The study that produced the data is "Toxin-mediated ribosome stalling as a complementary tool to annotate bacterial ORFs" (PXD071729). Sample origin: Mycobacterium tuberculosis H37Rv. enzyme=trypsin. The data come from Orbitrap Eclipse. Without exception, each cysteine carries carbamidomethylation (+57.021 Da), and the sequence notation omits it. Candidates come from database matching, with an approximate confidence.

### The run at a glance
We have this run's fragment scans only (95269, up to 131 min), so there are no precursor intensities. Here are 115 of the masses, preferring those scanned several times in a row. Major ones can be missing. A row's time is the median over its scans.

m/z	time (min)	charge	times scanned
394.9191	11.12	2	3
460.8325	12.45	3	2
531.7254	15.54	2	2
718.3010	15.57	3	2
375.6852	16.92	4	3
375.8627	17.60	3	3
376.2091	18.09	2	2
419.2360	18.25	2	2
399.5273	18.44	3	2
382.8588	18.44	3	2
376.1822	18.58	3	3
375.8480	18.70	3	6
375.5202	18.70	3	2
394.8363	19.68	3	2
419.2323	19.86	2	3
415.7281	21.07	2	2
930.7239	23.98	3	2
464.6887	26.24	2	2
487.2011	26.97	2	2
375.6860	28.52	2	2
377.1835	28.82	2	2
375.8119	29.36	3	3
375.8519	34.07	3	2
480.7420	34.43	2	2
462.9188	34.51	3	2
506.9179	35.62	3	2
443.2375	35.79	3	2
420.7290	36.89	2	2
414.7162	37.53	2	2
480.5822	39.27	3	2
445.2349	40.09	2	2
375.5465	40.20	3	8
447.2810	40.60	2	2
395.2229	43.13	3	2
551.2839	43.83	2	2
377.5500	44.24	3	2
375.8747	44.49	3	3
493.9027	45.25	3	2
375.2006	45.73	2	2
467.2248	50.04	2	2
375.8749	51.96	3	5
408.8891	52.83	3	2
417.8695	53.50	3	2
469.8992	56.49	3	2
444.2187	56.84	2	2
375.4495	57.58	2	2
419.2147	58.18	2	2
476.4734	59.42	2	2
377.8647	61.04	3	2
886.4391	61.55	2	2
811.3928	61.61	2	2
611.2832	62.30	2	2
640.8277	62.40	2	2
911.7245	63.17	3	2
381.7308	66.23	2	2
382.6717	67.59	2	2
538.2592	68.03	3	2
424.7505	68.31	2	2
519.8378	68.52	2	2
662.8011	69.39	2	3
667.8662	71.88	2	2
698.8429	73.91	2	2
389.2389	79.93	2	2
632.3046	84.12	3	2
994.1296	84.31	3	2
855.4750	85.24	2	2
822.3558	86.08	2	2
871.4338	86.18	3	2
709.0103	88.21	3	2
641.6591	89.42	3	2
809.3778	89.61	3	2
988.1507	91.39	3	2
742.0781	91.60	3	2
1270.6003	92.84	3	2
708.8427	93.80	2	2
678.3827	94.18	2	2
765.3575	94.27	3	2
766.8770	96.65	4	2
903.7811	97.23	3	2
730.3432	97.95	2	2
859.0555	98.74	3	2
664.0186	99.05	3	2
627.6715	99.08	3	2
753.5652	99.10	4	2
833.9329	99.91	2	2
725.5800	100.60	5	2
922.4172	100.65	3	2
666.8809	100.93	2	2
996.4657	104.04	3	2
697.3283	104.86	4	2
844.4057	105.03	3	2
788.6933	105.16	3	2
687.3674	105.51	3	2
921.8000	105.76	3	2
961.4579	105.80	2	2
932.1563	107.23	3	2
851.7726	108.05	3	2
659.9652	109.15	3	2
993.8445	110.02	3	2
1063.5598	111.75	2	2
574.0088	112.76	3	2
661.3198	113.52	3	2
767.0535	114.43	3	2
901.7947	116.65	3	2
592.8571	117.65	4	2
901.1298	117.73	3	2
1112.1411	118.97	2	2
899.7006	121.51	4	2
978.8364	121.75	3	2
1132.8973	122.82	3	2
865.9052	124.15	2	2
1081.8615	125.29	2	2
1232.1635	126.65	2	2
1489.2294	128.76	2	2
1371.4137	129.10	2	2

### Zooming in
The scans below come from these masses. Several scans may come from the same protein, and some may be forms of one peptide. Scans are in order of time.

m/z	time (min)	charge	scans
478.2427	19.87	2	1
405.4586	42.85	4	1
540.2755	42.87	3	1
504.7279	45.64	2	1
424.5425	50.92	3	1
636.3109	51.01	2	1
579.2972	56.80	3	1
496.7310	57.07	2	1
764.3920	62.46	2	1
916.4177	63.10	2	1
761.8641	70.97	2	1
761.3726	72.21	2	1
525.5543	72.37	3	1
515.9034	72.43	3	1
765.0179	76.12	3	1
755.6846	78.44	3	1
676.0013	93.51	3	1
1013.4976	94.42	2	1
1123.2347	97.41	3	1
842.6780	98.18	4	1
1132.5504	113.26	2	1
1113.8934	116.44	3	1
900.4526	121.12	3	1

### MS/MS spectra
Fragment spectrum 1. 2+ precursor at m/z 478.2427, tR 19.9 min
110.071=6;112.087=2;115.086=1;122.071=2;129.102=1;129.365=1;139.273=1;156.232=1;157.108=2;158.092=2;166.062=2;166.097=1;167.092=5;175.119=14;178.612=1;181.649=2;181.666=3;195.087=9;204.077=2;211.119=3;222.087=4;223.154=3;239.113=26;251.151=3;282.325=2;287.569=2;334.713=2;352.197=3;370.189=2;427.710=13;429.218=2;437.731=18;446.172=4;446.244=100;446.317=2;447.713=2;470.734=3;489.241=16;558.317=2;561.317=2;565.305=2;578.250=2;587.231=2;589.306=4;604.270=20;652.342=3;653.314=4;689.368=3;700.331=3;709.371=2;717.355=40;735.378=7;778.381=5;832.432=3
Marked peaks: 175.119 y(1)+ +R, 565.305 y(4)+ +YVQ, 652.342 y(5)+ +S, 653.314 b(5)+, 157.108 y(1)-H2O+, 158.092 y(1)-NH3+, 735.378 y(6)-CH4SO+, 589.306 b(5)-CH4SO+, 446.244 precursor-CH4SO++, 112.087 Imm-R-NH3
Proposed peptide: RM(+15.99)SYVQR
Match probability: 90%
Alternative assignments: -
From: 3-oxoacyl-[acyl-carrier-protein] synthase 1 (kasA, P9WQD9)
Likely co-fragmented peptide: THLDANER, charge 2, m/z 478.23; its peaks: 239.113 b(2)+, 352.197 b(3)+, 489.241 y(4)+, 604.270 y(5)+, 717.355 y(6)+

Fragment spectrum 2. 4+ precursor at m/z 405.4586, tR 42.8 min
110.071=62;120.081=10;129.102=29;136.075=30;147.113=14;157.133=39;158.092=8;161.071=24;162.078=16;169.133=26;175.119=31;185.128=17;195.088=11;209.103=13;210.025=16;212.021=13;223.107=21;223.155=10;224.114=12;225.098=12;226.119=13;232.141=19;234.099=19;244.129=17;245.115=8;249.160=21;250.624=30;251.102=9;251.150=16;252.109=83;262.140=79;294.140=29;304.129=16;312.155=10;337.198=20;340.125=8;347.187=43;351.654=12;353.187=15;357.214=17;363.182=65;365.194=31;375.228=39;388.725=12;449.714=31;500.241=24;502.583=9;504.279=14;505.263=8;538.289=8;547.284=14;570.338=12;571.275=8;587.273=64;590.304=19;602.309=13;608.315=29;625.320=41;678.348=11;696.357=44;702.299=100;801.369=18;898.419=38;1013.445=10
Marked peaks: 175.119 y(1)+ +R, 232.141 y(2)+ +G, 363.182 y(3)+ +M, 500.241 y(4)+ +H, 250.624 y(4)++, 587.273 y(5)+ +S, 294.140 y(5)++, 702.299 y(6)+ +D, 351.654 y(6)++, 801.369 y(7)+ +V, 898.419 y(8)+ +P, 449.714 y(8)++, 1013.445 y(9)+ +D, 571.275 y(10)++ +K, 502.583 y(14)+++, 365.194 b(4)+, 158.092 y(1)-NH3+, 347.187 b(4)-H2O+, 337.198 a(4)+, 195.088 internal GH, 223.155 internal HL-CO, 225.098 internal SH, 244.129 internal KD, 251.150 internal HL, 252.109 internal GGH, 312.155 internal DPV, 340.125 internal DSH, 357.214 internal LKD, 110.071 Imm-H
Proposed peptide: IGGHLKDPVDSHMGR
Match probability: 99%
Alternative assignments: -
From: 3-oxoacyl-[acyl-carrier-protein] synthase 1 (kasA, P9WQD9)
Likely co-fragmented peptide: LASYLDK, charge 2, m/z 405.22; its peaks: 147.113 y(1)+, 185.128 b(2)+, 262.140 y(2)+, 375.228 y(3)+, 538.289 y(4)+, 625.320 y(5)+, 696.357 y(6)+

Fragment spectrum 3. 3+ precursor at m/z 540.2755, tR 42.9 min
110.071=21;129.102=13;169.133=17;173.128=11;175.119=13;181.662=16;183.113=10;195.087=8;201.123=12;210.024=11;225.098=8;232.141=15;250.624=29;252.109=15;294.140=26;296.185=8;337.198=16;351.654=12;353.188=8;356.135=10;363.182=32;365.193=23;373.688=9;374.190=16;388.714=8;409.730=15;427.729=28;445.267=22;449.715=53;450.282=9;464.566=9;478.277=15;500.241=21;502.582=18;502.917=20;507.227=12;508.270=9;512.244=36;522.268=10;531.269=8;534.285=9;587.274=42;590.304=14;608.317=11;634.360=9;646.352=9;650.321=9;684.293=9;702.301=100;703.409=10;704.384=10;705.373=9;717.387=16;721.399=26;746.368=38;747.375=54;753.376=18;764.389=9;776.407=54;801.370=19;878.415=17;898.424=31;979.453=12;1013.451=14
The same neutral mass as scan 2, at another charge and at about the same time. The peaks in common include that scan's y(5)++, y(6)+, y(6)++, y(7)+, y(8)+, y(8)++, y(9)+ and y(14)+++.
Marked peaks: 175.119 y(1)+ +R, 232.141 y(2)+ +G, 363.182 y(3)+ +M, 500.241 y(4)+ +H, 250.624 y(4)++, 587.274 y(5)+ +S, 294.140 y(5)++, 702.301 y(6)+ +D, 351.654 y(6)++, 801.370 y(7)+ +V, 898.424 y(8)+ +P, 449.715 y(8)++, 1013.451 y(9)+ +D, 507.227 y(9)++, 464.566 y(12)+++ +HLK, 753.376 y(14)++ +GG, 502.582 y(14)+++, 365.193 b(4)+, 478.277 b(5)+ +L, 721.399 b(7)+ +KD, 409.730 b(8)++ +P, 684.293 y(6)-H2O+, 508.270 b(10)-NH3++, 337.198 a(4)+, 450.282 a(5)+, 195.087 internal GH, 225.098 internal SH, 252.109 internal GGH, 110.071 Imm-H, 502.917 y(14)+++ isotope
Proposed peptide: IGGHLKDPVDSHMGR
Match probability: 99%
Alternative assignments: -
From: 3-oxoacyl-[acyl-carrier-protein] synthase 1 (kasA, P9WQD9)

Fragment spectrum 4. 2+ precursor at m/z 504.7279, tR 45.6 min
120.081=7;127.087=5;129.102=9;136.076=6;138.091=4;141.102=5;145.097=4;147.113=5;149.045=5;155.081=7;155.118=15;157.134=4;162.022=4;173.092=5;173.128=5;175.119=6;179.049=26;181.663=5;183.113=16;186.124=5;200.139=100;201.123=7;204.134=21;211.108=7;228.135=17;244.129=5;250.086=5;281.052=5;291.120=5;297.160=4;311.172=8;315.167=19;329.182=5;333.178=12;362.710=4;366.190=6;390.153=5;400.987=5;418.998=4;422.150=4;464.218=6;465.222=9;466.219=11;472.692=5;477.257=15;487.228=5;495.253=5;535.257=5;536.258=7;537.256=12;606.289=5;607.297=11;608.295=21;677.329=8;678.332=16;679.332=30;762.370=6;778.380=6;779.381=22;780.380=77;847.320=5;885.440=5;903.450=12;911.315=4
Marked peaks: 179.049 y(1)+ +C, 250.086 y(2)+ +A, 228.135 b(3)+ +AGV, 311.172 b(4)-CH4SO+, 200.139 a(3)+
Proposed peptide: AGVM(+15.99)TPVSAC
Match probability: 35%
Alternative assignments: -
From: 3-oxoacyl-[acyl-carrier-protein] synthase 1 (kasA, P9WQD9) (or a close relative), if the peptide is right

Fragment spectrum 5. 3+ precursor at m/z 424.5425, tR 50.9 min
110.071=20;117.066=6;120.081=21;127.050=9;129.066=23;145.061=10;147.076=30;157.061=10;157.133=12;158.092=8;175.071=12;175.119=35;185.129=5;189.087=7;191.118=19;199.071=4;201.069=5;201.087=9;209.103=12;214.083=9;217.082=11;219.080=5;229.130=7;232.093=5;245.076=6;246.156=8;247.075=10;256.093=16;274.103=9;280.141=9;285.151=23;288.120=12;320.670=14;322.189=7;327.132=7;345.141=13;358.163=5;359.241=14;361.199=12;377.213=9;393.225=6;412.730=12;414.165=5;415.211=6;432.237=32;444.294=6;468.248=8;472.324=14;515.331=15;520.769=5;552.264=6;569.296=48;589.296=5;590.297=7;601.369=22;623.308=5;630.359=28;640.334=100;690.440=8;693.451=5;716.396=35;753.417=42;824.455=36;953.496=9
Marked peaks: 175.119 y(1)+ +R, 361.199 y(2)+ +W, 432.237 y(3)+ +A, 569.296 y(4)+ +H, 285.151 y(4)++, 640.334 y(5)+ +A, 320.670 y(5)++, 753.417 y(6)+ +I, 377.213 y(6)++, 824.455 y(7)+ +A, 412.730 y(7)++, 953.496 y(8)+ +E, 520.769 y(9)++ +S, 175.071 b(2)+ +SS, 232.093 b(3)+ +G, 158.092 y(1)-NH3+, 415.211 y(3)-NH3+, 552.264 y(4)-NH3+, 623.308 y(5)-NH3+, 468.248 y(8)-H2O++, 157.061 b(2)-H2O+, 214.083 b(3)-H2O+, 147.076 a(2)+, 117.066 internal SG-CO, 127.050 internal SG-H2O, 145.061 internal SG, 157.133 internal AI-CO, 185.129 internal AI, 189.087 internal SE-CO, 199.071 internal SE-H2O, 201.087 internal EA, 209.103 internal AH, 217.082 internal SE, 256.093 internal GSE-H2O, 274.103 internal GSE, 280.141 internal AHA, 288.120 internal SEA, 322.189 internal IAH, 345.141 internal GSEA, 393.225 internal AIAH, 110.071 Imm-H
Proposed peptide: SSGSEAIAHAWR
Match probability: 99%
Alternative assignments: -
From: 3-oxoacyl-[acyl-carrier-protein] synthase 1 (kasA, P9WQD9)

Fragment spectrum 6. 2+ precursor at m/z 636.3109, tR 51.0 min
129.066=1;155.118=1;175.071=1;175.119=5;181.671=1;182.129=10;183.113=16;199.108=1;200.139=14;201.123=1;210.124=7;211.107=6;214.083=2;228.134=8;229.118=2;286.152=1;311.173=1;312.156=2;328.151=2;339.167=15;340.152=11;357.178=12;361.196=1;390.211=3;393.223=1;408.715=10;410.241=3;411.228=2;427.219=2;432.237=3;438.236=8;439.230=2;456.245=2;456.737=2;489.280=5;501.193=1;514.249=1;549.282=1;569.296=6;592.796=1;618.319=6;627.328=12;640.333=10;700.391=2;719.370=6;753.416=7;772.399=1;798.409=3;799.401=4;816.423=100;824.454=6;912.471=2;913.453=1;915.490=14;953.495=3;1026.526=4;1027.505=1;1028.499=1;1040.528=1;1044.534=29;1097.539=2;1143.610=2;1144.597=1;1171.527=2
The same neutral mass as scan 5, in a different charge state and at about the same time. Shared peaks include that scan's y(1)+, y(2)+, y(3)+, y(4)+, y(5)+, y(6)+, y(7)+ and y(8)+.
Marked peaks: 175.119 y(1)+ +R, 361.196 y(2)+ +W, 432.237 y(3)+ +A, 569.296 y(4)+ +H, 640.333 y(5)+ +A, 753.416 y(6)+ +I, 824.454 y(7)+ +A, 953.495 y(8)+ +E, 1040.528 y(9)+ +S, 1097.539 y(10)+ +G, 549.282 y(10)++, 592.796 y(11)++ +S, 175.071 b(2)+ +SS, 214.083 b(3)-H2O+, 501.193 b(6)-H2O+
Proposed peptide: SSGSEAIAHAWR
Match probability: 90%
Alternative assignments: -
From: 3-oxoacyl-[acyl-carrier-protein] synthase 1 (kasA, P9WQD9)

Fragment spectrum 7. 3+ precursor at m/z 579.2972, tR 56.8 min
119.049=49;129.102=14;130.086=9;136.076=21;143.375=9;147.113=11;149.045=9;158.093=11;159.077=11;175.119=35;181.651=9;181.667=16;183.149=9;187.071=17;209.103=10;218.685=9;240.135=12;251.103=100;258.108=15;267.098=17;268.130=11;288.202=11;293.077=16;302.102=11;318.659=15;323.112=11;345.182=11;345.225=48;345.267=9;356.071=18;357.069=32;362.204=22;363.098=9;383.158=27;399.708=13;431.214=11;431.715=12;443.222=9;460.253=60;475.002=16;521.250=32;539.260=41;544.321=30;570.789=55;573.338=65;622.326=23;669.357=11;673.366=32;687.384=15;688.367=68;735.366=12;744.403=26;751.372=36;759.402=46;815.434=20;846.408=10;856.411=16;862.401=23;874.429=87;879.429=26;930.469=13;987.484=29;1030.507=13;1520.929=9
Marked peaks: 175.119 y(1)+ +R, 288.202 y(2)+ +I, 544.321 y(5)+ +ANA, 673.366 y(6)+ +E, 744.403 y(7)+ +A, 815.434 y(8)+ +A, 930.469 y(9)+ +D, 987.484 y(10)+ +G, 209.103 b(2)+ +AH, 539.260 b(6)+, 318.659 b(7)++ +P, 158.093 y(1)-NH3+, 399.708 y(8)-NH3++, 521.250 b(6)-H2O+, 258.108 internal DAA
Proposed peptide: AHGTATPIGDAAEANAIR
Match probability: 99%
Alternative assignments: -
From: 3-oxoacyl-[acyl-carrier-protein] synthase 1 (kasA, P9WQD9)

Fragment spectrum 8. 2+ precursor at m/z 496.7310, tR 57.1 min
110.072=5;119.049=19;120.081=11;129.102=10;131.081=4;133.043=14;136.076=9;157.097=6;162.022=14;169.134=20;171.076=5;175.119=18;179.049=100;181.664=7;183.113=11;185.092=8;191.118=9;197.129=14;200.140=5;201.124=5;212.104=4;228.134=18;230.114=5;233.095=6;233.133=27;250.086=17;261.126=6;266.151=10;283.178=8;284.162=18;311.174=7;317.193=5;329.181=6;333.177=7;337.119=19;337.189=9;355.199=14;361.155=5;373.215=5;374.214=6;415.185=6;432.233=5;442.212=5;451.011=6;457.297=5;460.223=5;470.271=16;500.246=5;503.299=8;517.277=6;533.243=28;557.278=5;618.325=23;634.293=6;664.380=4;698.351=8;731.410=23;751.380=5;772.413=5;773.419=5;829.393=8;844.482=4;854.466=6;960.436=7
Marked peaks: 179.049 y(1)+ +C, 250.086 y(2)+ +A, 337.119 y(3)+ +S, 533.243 y(5)+ +PV, 634.293 y(6)+ +T, 228.134 b(3)+ +AGV, 460.223 b(5)+ +MT, 557.278 b(6)+ +P, 442.212 b(5)-H2O+, 200.140 a(3)+, 266.151 internal PVS-H2O, 284.162 internal PVS, 355.199 internal PVSA, 133.043 Imm-C(cam)
Proposed peptide: AGVMTPVSAC
Match probability: 99%
Alternative assignments: -
From: 3-oxoacyl-[acyl-carrier-protein] synthase 1 (kasA, P9WQD9) (or a close relative)

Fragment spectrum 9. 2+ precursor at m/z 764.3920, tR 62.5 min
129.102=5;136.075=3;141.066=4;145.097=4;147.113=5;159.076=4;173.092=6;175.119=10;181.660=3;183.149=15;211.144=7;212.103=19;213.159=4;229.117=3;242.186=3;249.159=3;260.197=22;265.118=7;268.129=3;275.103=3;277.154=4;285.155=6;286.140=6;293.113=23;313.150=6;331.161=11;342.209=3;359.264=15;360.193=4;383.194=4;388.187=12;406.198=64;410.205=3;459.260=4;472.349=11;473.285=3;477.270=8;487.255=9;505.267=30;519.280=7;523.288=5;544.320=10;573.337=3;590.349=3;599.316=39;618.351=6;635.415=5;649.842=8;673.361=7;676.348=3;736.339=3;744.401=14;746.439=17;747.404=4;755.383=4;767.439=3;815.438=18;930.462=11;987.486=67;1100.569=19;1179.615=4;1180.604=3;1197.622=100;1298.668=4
Against scan 7, this peptide measures about 208.10 Da lighter. Recurring here: that scan's y(1)+, y(5)+, y(6)+, y(7)+, y(8)+, y(9)+ and y(10)+. Shifted by that mass: that scan's b(6)+ to 331.161 (b(4)+ here).
Marked peaks: 175.119 y(1)+ +R, 473.285 y(4)+ +NAI, 544.320 y(5)+ +A, 673.361 y(6)+ +E, 744.401 y(7)+ +A, 815.438 y(8)+ +A, 930.462 y(9)+ +D, 987.486 y(10)+ +G, 1100.569 y(11)+ +I, 1197.622 y(12)+ +P, 599.316 y(12)++, 1298.668 y(13)+ +T, 649.842 y(13)++, 159.076 b(2)+ +GT, 331.161 b(4)+ +AT, 1179.615 y(12)-H2O+, 1180.604 y(12)-NH3+, 676.348 y(14)-H2O++, 141.066 b(2)-H2O+, 212.103 b(3)-H2O+, 313.150 b(4)-H2O+, 410.205 b(5)-H2O+, 523.288 b(6)-H2O+, 755.383 precursor-H2O++, 145.097 internal TA-CO, 173.092 internal TA, 183.149 internal PI-CO, 211.144 internal PI, 286.140 internal IGD, 383.194 internal PIGD
Proposed peptide: GTATPIGDAAEANAIR
Match probability: 99%
Alternative assignments: -
From: 3-oxoacyl-[acyl-carrier-protein] synthase 1 (kasA, P9WQD9)

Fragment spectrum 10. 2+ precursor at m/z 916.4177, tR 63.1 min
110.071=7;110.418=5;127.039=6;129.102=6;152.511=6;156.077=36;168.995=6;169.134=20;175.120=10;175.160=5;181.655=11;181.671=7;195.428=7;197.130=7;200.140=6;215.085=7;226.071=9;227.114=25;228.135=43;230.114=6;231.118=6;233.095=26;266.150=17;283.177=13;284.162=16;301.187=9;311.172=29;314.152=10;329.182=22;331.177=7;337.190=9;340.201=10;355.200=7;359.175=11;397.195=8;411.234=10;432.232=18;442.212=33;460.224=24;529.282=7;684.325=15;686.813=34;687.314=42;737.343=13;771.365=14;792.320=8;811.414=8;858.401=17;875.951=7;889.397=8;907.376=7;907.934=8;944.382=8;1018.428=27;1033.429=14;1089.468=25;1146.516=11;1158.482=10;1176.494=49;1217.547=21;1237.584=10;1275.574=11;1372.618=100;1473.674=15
Compared with scan 8, the neutral mass is about 839.37 Da heavier. The peaks in common include that scan's b(3)+ and b(5)+. Moved by the same mass: scan 8's y(1)+ to 1018.428 (y(10)+ here), y(2)+ to 1089.468 (y(11)+ here), y(3)+ to 1176.494 (y(12)+ here), y(5)+ to 1372.618 (y(14)+ here), y(6)+ to 1473.674 (y(15)+ here).
Marked peaks: 156.077 y(1)+ +H, 227.114 y(2)+ +A, 340.201 y(3)+ +I, 411.234 y(4)+ +A, 684.325 y(7)+ +GSE, 771.365 y(8)+ +S, 858.401 y(9)+ +S, 1018.428 y(10)+ +C, 1089.468 y(11)+ +A, 1176.494 y(12)+ +S, 1275.574 y(13)+ +V, 1372.618 y(14)+ +P, 686.813 y(14)++, 1473.674 y(15)+ +T, 737.343 y(15)++, 228.135 b(3)+ +AGV, 359.175 b(4)+ +M, 460.224 b(5)+ +T, 1158.482 y(12)-H2O+, 442.212 b(5)-H2O+, 200.140 a(3)+, 432.232 a(5)+, 169.134 internal PV-CO, 197.130 internal PV, 215.085 internal MT-H2O, 231.118 internal VM, 233.095 internal MT, 266.150 internal PVS-H2O, 284.162 internal PVS, 355.200 internal PVSA, 110.071 Imm-H, 687.314 y(14)++ isotope
Proposed peptide: AGVMTPVSACSSGSEAIAH
Match probability: 99%
Alternative assignments: -
From: 3-oxoacyl-[acyl-carrier-protein] synthase 1 (kasA, P9WQD9)

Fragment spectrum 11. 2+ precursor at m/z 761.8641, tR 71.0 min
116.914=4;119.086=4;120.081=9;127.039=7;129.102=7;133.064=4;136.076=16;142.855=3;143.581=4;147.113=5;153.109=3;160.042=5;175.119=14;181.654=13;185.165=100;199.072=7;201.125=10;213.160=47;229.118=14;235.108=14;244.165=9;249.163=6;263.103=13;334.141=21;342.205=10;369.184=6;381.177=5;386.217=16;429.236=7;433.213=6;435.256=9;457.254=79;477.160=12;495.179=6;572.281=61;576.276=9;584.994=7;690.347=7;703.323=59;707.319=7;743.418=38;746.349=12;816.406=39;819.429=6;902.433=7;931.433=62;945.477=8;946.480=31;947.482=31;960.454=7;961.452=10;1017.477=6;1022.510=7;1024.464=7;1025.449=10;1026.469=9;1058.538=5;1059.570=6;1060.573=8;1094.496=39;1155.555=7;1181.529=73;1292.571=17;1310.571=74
Marked peaks: 175.119 y(1)+ +R, 386.217 y(4)+ +GGP, 457.254 y(5)+ +A, 572.281 y(6)+ +N(+0.98), 703.323 y(7)+ +M, 816.406 y(8)+ +L, 931.433 y(9)+ +D, 1094.496 y(10)+ +Y, 1181.529 y(11)+ +S, 1310.571 y(12)+ +E, 213.160 b(2)+ +IV, 342.205 b(3)+ +E, 429.236 b(4)+ +S, 1292.571 y(12)-H2O+, 185.165 a(2)+, 201.125 internal VE-CO, 229.118 internal VE, 136.076 Imm-Y
Proposed peptide: IVESYDLMN(+0.98)AGGPR
Match probability: 99%
Alternative assignments: -
From: 3-oxoacyl-[acyl-carrier-protein] synthase 1 (kasA, P9WQD9)

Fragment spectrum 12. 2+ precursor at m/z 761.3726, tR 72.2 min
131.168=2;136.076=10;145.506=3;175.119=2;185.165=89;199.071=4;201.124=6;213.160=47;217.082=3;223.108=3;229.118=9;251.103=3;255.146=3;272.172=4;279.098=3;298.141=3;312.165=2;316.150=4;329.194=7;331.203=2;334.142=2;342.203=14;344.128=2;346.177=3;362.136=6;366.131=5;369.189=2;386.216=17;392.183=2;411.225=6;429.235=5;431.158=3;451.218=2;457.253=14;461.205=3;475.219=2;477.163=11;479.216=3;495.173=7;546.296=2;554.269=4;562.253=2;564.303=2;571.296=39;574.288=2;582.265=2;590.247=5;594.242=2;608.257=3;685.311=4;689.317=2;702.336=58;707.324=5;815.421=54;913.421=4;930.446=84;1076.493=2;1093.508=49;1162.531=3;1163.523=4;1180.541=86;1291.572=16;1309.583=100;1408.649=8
Against scan 11, the neutral mass is about 0.98 Da lighter. The peaks in common include scan 11's b(2)+, b(3)+, b(4)+, y(1)+, y(4)+ and y(5)+. Shifted by that mass: scan 11's y(6)+ to 571.296, y(7)+ to 702.336, y(8)+ to 815.421, y(9)+ to 930.446, y(10)+ to 1093.508.
Marked peaks: 175.119 y(1)+ +R, 272.172 y(2)+ +P, 329.194 y(3)+ +G, 386.216 y(4)+ +G, 457.253 y(5)+ +A, 571.296 y(6)+ +N, 702.336 y(7)+ +M, 815.421 y(8)+ +L, 930.446 y(9)+ +D, 1093.508 y(10)+ +Y, 1180.541 y(11)+ +S, 1309.583 y(12)+ +E, 1408.649 y(13)+ +V, 213.160 b(2)+ +IV, 342.203 b(3)+ +E, 429.235 b(4)+ +S, 707.324 b(6)+ +YD, 255.146 y(2)-NH3+, 312.165 y(3)-NH3+, 369.189 y(4)-NH3+, 554.269 y(6)-NH3+, 685.311 y(7)-NH3+, 913.421 y(9)-NH3+, 1076.493 y(10)-NH3+, 1162.531 y(11)-H2O+, 1163.523 y(11)-NH3+, 582.265 y(11)-NH3++, 1291.572 y(12)-H2O+, 411.225 b(4)-H2O+, 574.288 b(5)-H2O+, 689.317 b(6)-H2O+, 185.165 a(2)+, 199.071 internal ES-H2O, 201.124 internal VE-CO, 217.082 internal ES, 223.108 internal SY-CO, 229.118 internal VE, 251.103 internal SY, 279.098 internal YD, 298.141 internal VES-H2O, 316.150 internal VES, 366.131 internal SYD, 392.183 internal YDL, 479.216 internal VESY, 495.173 internal ESYD, 136.076 Imm-Y
Proposed peptide: IVESYDLMNAGGPR
Match probability: 99%
Alternative assignments: -
From: 3-oxoacyl-[acyl-carrier-protein] synthase 1 (kasA, P9WQD9)

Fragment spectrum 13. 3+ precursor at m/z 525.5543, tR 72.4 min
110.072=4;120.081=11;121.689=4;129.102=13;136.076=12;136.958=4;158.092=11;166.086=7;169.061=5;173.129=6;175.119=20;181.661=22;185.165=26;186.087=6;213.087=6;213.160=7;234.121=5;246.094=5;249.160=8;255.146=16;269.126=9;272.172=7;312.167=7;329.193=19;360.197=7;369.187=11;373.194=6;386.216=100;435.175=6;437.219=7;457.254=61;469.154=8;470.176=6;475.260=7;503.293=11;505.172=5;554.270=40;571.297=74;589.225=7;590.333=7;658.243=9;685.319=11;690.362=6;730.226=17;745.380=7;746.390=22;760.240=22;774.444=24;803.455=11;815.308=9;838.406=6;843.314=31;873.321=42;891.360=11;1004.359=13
Compared with scan 12, this peptide measures about 52.91 Da heavier. The peaks in common include that scan's b(2)+, y(1)+, y(2)+, y(3)+, y(4)+, y(5)+ and y(6)+. Moved by the same mass: that scan's b(6)+ to 760.240.
Marked peaks: 175.119 y(1)+ +R, 272.172 y(2)+ +P, 329.193 y(3)+ +G, 386.216 y(4)+ +G, 457.254 y(5)+ +A, 571.297 y(6)+ +N, 213.160 b(2)+ +IV, 760.240 b(6)+, 873.321 b(7)+ +L, 1004.359 b(8)+ +M, 158.092 y(1)-NH3+, 255.146 y(2)-NH3+, 312.167 y(3)-NH3+, 369.187 y(4)-NH3+, 554.270 y(6)-NH3+, 185.165 a(2)+, 186.087 internal NA, 136.076 Imm-Y
Proposed peptide: IVESYDLMNAGGPR plus an iron(III) ion in place of three protons (+52.911 Da), site not determined
Match probability: 90%
Alternative assignments: -
From: 3-oxoacyl-[acyl-carrier-protein] synthase 1 (kasA, P9WQD9)

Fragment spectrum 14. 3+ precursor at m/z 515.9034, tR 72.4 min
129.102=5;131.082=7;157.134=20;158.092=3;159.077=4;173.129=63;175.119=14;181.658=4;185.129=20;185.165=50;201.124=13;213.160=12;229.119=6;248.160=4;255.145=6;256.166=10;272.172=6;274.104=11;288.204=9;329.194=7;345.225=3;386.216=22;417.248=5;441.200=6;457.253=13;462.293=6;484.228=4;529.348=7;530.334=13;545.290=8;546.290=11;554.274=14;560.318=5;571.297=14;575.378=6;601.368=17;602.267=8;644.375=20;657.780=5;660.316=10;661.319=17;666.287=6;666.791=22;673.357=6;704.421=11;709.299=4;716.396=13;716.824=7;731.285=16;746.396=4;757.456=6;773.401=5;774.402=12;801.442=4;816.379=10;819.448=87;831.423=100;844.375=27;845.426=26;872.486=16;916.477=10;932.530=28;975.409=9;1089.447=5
Relative to scan 12, the neutral mass is about 23.96 Da heavier. The peaks in common include scan 12's b(2)+, y(1)+, y(2)+, y(3)+, y(4)+, y(5)+ and y(6)+. Moved by the same mass: scan 12's b(6)+ to 731.285.
Marked peaks: 175.119 y(1)+ +R, 272.172 y(2)+ +P, 329.194 y(3)+ +G, 386.216 y(4)+ +G, 457.253 y(5)+ +A, 571.297 y(6)+ +N, 213.160 b(2)+ +IV, 731.285 b(6)+, 844.375 b(7)+ +L, 975.409 b(8)+ +M, 1089.447 b(9)+ +N, 158.092 y(1)-NH3+, 255.145 y(2)-NH3+, 554.274 y(6)-NH3+, 185.165 a(2)+, 816.379 a(7)+
Proposed peptide: IVESYDLMNAGGPR and an aluminium ion in place of three protons (+23.958 Da), position not fixed by the fragments
Match probability: 90%
Alternative assignments: -
From: 3-oxoacyl-[acyl-carrier-protein] synthase 1 (kasA, P9WQD9)

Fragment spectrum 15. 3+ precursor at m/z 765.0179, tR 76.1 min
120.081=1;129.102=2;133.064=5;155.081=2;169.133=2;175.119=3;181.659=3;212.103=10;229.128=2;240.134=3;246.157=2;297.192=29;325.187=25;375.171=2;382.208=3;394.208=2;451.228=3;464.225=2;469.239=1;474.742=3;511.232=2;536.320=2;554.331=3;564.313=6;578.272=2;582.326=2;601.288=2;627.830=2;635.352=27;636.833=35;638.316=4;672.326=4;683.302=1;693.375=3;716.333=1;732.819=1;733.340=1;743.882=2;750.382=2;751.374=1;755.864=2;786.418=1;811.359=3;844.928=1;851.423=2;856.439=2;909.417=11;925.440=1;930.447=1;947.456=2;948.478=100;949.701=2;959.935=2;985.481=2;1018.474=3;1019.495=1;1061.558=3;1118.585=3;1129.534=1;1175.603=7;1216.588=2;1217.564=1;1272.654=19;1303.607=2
Marked peaks: 175.119 y(1)+ +R, 464.225 y(3)+ +AW(+31.99), 601.288 y(4)+ +H, 856.439 y(7)+ +AIA, 985.481 y(8)+ +E, 1129.534 y(10)+ +GS, 1216.588 y(11)+ +S, 1303.607 y(12)+ +S, 811.359 y(15)++ +SAC, 909.417 y(17)++ +PV, 959.935 y(18)++ +T, 375.171 b(4)+, 672.326 b(7)+ +TPV
Proposed peptide: AGVM(+15.99)TPVSACSSGSEAIAHAW(+31.99)R
Match probability: 40%
Alternative assignments: -
From: 3-oxoacyl-[acyl-carrier-protein] synthase 1 (kasA, P9WQD9), if the peptide is right

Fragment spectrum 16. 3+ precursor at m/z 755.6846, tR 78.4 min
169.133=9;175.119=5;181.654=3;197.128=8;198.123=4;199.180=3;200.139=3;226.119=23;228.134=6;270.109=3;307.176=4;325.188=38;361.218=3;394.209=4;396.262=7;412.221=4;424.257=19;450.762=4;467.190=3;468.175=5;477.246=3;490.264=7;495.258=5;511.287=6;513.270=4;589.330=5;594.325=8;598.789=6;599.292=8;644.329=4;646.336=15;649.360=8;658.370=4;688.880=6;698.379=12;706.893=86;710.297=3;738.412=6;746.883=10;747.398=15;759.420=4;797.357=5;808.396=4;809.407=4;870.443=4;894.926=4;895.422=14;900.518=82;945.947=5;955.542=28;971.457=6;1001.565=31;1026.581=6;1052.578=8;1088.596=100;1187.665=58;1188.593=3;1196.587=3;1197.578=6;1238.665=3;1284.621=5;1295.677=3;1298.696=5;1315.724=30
Marked peaks: 175.119 y(1)+ +R, 644.329 y(5)+, 1188.593 y(11)+, 797.357 y(15)++, 895.422 y(17)++ +PV, 945.947 y(18)++ +T, 228.134 b(3)+ +AGV, 412.221 b(5)-CH4SO+, 200.139 a(3)+
Proposed peptide: AGVM(+15.99)TPVSACSSGSEAIAHAW(+3.99)R
Match probability: 35%
Alternative assignments: -
From: 3-oxoacyl-[acyl-carrier-protein] synthase 1 (kasA, P9WQD9), if the peptide is right

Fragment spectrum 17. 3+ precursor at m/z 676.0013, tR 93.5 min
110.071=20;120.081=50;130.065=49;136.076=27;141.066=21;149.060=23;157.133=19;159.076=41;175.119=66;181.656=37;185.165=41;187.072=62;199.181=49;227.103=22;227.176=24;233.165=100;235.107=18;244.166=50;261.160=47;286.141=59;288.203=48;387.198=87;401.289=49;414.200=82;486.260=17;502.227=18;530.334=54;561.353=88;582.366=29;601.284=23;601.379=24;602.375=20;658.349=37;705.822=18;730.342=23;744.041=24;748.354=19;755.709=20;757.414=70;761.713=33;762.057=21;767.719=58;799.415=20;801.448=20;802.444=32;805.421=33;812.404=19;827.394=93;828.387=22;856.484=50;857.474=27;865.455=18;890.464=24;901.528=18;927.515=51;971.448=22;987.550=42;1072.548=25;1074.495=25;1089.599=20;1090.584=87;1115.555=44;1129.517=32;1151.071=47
Marked peaks: 175.119 y(1)+ +R, 387.198 y(3)+ +PD, 502.227 y(4)+ +D, 730.342 y(6)+ +EV, 827.394 y(7)+ +P, 414.200 y(7)++, 971.448 y(9)+ +GS, 1129.517 y(11)+ +SA, 227.176 b(2)+ +LL, 582.366 b(6)+, 199.181 a(2)+
Proposed peptide: LLGGQLWESAGSPEVDPDR
Match probability: 99%
Alternative assignments: -
From: 3-oxoacyl-[acyl-carrier-protein] synthase 1 (kasA, P9WQD9)

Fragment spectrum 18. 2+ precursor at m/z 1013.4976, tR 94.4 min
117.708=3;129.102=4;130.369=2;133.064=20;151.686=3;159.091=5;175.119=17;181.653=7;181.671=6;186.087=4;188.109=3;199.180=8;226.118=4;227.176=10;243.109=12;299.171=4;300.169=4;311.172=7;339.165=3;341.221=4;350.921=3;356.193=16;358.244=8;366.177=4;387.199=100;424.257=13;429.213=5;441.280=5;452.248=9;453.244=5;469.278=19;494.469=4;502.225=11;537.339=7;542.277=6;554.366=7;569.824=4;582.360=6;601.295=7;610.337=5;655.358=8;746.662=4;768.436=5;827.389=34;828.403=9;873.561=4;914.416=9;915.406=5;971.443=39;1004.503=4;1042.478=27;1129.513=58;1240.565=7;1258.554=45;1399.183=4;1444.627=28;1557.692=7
Same neutral mass as scan 17, at another charge. Shared peaks include that scan's b(2)+, b(6)+, y(1)+, y(3)+, y(4)+, y(7)+, y(9)+ and y(11)+.
Marked peaks: 175.119 y(1)+ +R, 387.199 y(3)+ +PD, 502.225 y(4)+ +D, 601.295 y(5)+ +V, 827.389 y(7)+ +PE, 914.416 y(8)+ +S, 971.443 y(9)+ +G, 1042.478 y(10)+ +A, 1129.513 y(11)+ +S, 1258.554 y(12)+ +E, 1444.627 y(13)+ +W, 227.176 b(2)+ +LL, 341.221 b(4)+ +GG, 469.278 b(5)+ +Q, 582.360 b(6)+ +L, 768.436 b(7)+ +W, 452.248 b(5)-NH3+, 199.180 a(2)+, 441.280 a(5)+, 554.366 a(6)+, 1004.503 precursor-H2O++, 186.087 internal GQ, 243.109 internal GGQ, 299.171 internal GQL, 300.169 internal LW, 356.193 internal LGGQ, 429.213 internal LWE, 159.091 Imm-W
Proposed peptide: LLGGQLWESAGSPEVDPDR
Match probability: 99%
Alternative assignments: -
From: 3-oxoacyl-[acyl-carrier-protein] synthase 1 (kasA, P9WQD9)

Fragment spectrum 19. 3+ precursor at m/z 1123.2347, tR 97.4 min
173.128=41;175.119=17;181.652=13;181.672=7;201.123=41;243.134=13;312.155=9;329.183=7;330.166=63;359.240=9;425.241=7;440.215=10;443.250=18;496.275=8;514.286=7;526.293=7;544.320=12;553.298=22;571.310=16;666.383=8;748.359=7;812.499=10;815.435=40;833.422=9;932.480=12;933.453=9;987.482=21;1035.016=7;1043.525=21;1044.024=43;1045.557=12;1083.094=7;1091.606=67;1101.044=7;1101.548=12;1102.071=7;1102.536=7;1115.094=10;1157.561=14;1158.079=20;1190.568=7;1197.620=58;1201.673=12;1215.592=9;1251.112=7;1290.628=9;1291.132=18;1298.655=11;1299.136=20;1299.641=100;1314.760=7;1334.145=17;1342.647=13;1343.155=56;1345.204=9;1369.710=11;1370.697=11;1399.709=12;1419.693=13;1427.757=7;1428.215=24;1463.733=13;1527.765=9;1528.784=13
Compared with scan 7, the neutral mass is about 1631.81 Da heavier. The peaks in common include scan 7's y(1)+, y(5)+, y(8)+ and y(10)+.
Marked peaks: 175.119 y(1)+ +R, 359.240 y(3)+ +AI, 544.320 y(5)+ +AN, 815.435 y(8)+ +AAE, 987.482 y(10)+ +GD, 1197.620 y(12)+ +PI, 1298.655 y(13)+ +T, 1369.710 y(14)+ +A, 1527.765 y(16)+ +GT, 1043.525 y(21)++, 1101.044 y(22)++ +D, 1299.136 y(26)++, 1342.647 y(27)++ +S, 201.123 b(2)+ +SL, 330.166 b(3)+ +E, 443.250 b(4)+ +L, 514.286 b(5)+ +A, 571.310 b(6)+ +G, 1419.693 b(14)+, 1035.016 y(21)-NH3++, 1290.628 y(26)-NH3++, 1334.145 y(27)-NH3++, 312.155 b(3)-H2O+, 425.241 b(4)-H2O+, 496.275 b(5)-H2O+, 553.298 b(6)-H2O+, 666.383 b(7)-H2O+, 173.128 a(2)+, 243.134 internal LE, 329.183 internal AGLS, 1044.024 y(21)++ isotope, 1101.548 y(22)++ isotope, 1291.132 y(26)-NH3++ isotope
Proposed peptide: SLELAGLSPADIDHVNAHGTATPIGDAAEANAIR
Match probability: 99%
Alternative assignments: -
From: 3-oxoacyl-[acyl-carrier-protein] synthase 1 (kasA, P9WQD9)

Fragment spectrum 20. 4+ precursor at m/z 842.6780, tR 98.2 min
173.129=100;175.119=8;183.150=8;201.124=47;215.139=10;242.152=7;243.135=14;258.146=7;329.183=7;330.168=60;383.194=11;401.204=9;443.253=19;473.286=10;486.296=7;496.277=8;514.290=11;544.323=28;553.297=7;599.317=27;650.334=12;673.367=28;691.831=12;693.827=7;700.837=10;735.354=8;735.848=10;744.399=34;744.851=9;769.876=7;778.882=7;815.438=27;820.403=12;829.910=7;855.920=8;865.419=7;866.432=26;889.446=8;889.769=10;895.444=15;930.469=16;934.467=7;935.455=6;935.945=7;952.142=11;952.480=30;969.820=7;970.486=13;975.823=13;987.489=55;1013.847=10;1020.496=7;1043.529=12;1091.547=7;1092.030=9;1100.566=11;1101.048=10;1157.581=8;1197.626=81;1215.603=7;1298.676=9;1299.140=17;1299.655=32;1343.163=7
Same neutral mass as scan 19, in a different charge state. Recurring here: that scan's y(5)+, y(8)+, y(10)+, y(12)+, y(13)+, y(21)++, y(22)++ and y(26)++.
Marked peaks: 175.119 y(1)+ +R, 473.286 y(4)+ +NAI, 544.323 y(5)+ +A, 673.367 y(6)+ +E, 744.399 y(7)+ +A, 815.438 y(8)+ +A, 930.469 y(9)+ +D, 987.489 y(10)+ +G, 1100.566 y(11)+ +I, 1197.626 y(12)+ +P, 599.317 y(12)++, 1298.676 y(13)+ +T, 650.334 y(20)+++, 1043.529 y(21)++ +H, 1101.048 y(22)++ +D, 1157.581 y(23)++ +I, 1299.140 y(26)++ +PAD, 866.432 y(26)+++, 895.444 y(27)+++ +S, 952.142 y(29)+++ +GL, 975.823 y(30)+++ +A, 201.124 b(2)+ +SL, 330.168 b(3)+ +E, 443.253 b(4)+ +L, 514.290 b(5)+ +A, 1092.030 y(22)-H2O++, 496.277 b(5)-H2O+, 553.297 b(6)-H2O+, 173.129 a(2)+, 486.296 a(5)+, 215.139 internal LE-CO, 242.152 internal LAG, 243.135 internal LE, 258.146 internal GLS, 329.183 internal AGLS, 383.194 internal PIGD, 952.480 y(29)+++ isotope
Proposed peptide: SLELAGLSPADIDHVNAHGTATPIGDAAEANAIR
Match probability: 99%
Alternative assignments: -
From: 3-oxoacyl-[acyl-carrier-protein] synthase 1 (kasA, P9WQD9)

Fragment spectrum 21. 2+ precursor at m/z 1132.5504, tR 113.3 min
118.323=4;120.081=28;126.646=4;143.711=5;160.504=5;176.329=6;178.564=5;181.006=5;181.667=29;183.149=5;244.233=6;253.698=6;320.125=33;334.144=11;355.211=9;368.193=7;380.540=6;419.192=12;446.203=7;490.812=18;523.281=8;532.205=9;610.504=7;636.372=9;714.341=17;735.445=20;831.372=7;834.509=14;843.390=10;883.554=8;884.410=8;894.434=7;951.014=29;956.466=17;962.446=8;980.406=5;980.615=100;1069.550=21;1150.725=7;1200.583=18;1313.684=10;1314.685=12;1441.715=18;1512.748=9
Marked peaks: 355.211 y(3)+ +HAK, 714.341 y(6)+ +TEE, 843.390 y(7)+ +E, 956.466 y(8)+ +I, 1069.550 y(9)+ +L, 1200.583 y(10)+ +M, 1313.684 y(11)+ +L, 1441.715 y(13)+ +GA, 1512.748 y(14)+ +A, 320.125 b(3)+ +DGF, 419.192 b(4)+ +V, 120.081 Imm-F, 1314.685 y(11)+ isotope
Proposed peptide: DGFVFGEAGALMLIETEEHAK
Match probability: 99%
Alternative assignments: -
From: 3-oxoacyl-[acyl-carrier-protein] synthase 1 (kasA, P9WQD9)
Likely co-fragmented peptide: ADFLSELDAPAQAGTESAVSGVEGLPPGSALLVVK, charge 3, m/z 1132.59; its peaks: 883.554 y(9)+, 962.446 b(9)+, 980.615 y(10)+, 1150.725 y(12)+

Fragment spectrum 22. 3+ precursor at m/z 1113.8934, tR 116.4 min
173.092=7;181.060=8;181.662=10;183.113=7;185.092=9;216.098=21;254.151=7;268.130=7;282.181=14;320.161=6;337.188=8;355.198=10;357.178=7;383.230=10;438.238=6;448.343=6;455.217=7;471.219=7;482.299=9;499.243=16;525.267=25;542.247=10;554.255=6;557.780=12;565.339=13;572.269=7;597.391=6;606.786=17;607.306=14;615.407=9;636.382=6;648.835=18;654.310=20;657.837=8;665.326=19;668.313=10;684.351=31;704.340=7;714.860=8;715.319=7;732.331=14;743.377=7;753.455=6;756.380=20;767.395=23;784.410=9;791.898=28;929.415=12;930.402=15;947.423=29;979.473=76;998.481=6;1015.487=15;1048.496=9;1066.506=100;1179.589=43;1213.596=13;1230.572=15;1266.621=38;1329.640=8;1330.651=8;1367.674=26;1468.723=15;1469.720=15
Marked peaks: 337.188 y(2)+ +W(+3.99)K, 438.238 y(3)+ +T, 525.267 y(4)+ +S, 654.310 y(5)+ +E, 767.395 y(6)+ +I, 979.473 y(8)+ +PD, 1066.506 y(9)+ +S, 1179.589 y(10)+ +I, 1266.621 y(11)+ +S, 1367.674 y(12)+ +T, 1468.723 y(13)+ +T, 216.098 b(2)+ +SQ, 572.269 b(6)+, 947.423 b(10)+, 1230.572 b(13)+ +PSV, 1329.640 b(14)+ +V, 320.161 y(2)-NH3+, 1048.496 y(9)-H2O+, 554.255 b(6)-H2O+, 929.415 b(10)-H2O+, 930.402 b(10)-NH3+, 173.092 internal TA, 185.092 internal PS, 357.178 internal PSTA, 383.230 internal PSVV, 455.217 internal PDIE, 471.219 internal PSTAN, 482.299 internal PSVVV, 542.247 internal PDIES, 1330.651 b(14)+ isotope, 1469.720 y(13)+ isotope
Proposed peptide: SQPSTANGGFPSVVVTAVTATTSISPDIESTW(+3.99)K
Match probability: 90%
Alternative assignments: -
From: 3-oxoacyl-[acyl-carrier-protein] synthase 1 (kasA, P9WQD9)

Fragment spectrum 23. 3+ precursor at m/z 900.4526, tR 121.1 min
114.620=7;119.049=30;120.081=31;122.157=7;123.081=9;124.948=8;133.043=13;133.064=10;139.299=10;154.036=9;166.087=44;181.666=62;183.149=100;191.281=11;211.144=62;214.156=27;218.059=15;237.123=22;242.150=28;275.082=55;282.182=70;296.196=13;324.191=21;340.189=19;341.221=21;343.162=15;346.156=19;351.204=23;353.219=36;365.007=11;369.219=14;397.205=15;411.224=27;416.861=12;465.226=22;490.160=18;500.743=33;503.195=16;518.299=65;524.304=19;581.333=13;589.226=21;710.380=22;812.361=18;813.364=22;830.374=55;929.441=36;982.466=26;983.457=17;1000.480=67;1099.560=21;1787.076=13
Marked peaks: 166.087 y(1)+ +F, 237.123 y(2)+ +A, 518.299 y(5)+ +PIA, 242.150 b(2)+ +QI, 341.221 b(3)+ +V, 830.374 b(8)+, 929.441 b(9)+ +V, 1000.480 b(10)+ +A, 324.191 b(3)-NH3+, 812.361 b(8)-H2O+, 982.466 b(10)-H2O+, 983.457 b(10)-NH3+, 214.156 a(2)+, 275.082 internal CGG, 282.182 internal ALP, 340.189 internal PIE, 343.162 internal GGVE, 353.219 internal PIAA, 411.224 internal PIEA, 120.081 Imm-F, 133.043 Imm-C(cam)
Proposed peptide: QIVMGDADVAVCGGVEGPIEALPIAAF
Match probability: 90%
Alternative assignments: -
From: 3-oxoacyl-[acyl-carrier-protein] synthase 1 (kasA, P9WQD9)

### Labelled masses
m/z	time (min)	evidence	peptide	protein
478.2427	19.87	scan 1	RM(+15.99)SYVQR	kasA
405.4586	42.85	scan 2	IGGHLKDPVDSHMGR	kasA
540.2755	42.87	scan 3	IGGHLKDPVDSHMGR	kasA
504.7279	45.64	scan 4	AGVM(+15.99)TPVSAC (only a guess)	kasA (or a close relative), if the peptide is right
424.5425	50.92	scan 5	SSGSEAIAHAWR	kasA
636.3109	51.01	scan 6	SSGSEAIAHAWR	kasA
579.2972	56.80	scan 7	AHGTATPIGDAAEANAIR	kasA
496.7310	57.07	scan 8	AGVMTPVSAC	kasA (or a close relative)
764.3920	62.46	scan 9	GTATPIGDAAEANAIR	kasA
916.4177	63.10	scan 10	AGVMTPVSACSSGSEAIAH	kasA
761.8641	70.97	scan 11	IVESYDLMN(+0.98)AGGPR	kasA
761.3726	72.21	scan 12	IVESYDLMNAGGPR	kasA
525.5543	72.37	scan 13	IVESYDLMNAGGPR plus an iron(III) ion in place of three protons (+52.911 Da), site not determined	kasA
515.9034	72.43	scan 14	IVESYDLMNAGGPR + an aluminium ion in place of three protons (+23.958 Da) (site open)	kasA
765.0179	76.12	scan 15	AGVM(+15.99)TPVSACSSGSEAIAHAW(+31.99)R (only a guess)	kasA, if the peptide is right
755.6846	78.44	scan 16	AGVM(+15.99)TPVSACSSGSEAIAHAW(+3.99)R (only a guess)	kasA, if the peptide is right
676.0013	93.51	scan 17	LLGGQLWESAGSPEVDPDR	kasA
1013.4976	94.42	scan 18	LLGGQLWESAGSPEVDPDR	kasA
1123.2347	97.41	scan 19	SLELAGLSPADIDHVNAHGTATPIGDAAEANAIR	kasA
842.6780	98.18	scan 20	SLELAGLSPADIDHVNAHGTATPIGDAAEANAIR	kasA
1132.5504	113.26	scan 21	DGFVFGEAGALMLIETEEHAK	kasA
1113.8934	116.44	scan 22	SQPSTANGGFPSVVVTAVTATTSISPDIESTW(+3.99)K	kasA
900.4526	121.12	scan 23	QIVMGDADVAVCGGVEGPIEALPIAAF	kasA

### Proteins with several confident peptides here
- Scans 1, 2, 3, 5, 6, 7, 8, 9, 10, 11, 12, 13, 14, 17, 18, 19, 20, 21, 22 and 23: 13 peptides of 3-oxoacyl-[acyl-carrier-protein] synthase 1 (kasA, P9WQD9). These scans cover residues 2-34, 60-74, 79-85, 89-107, 122-135, 162-210, 235-255 and 294-327 of its 416 residues. 1 of the peptides could also come from a close relative. Scans 4, 15 and 16 may belong here too.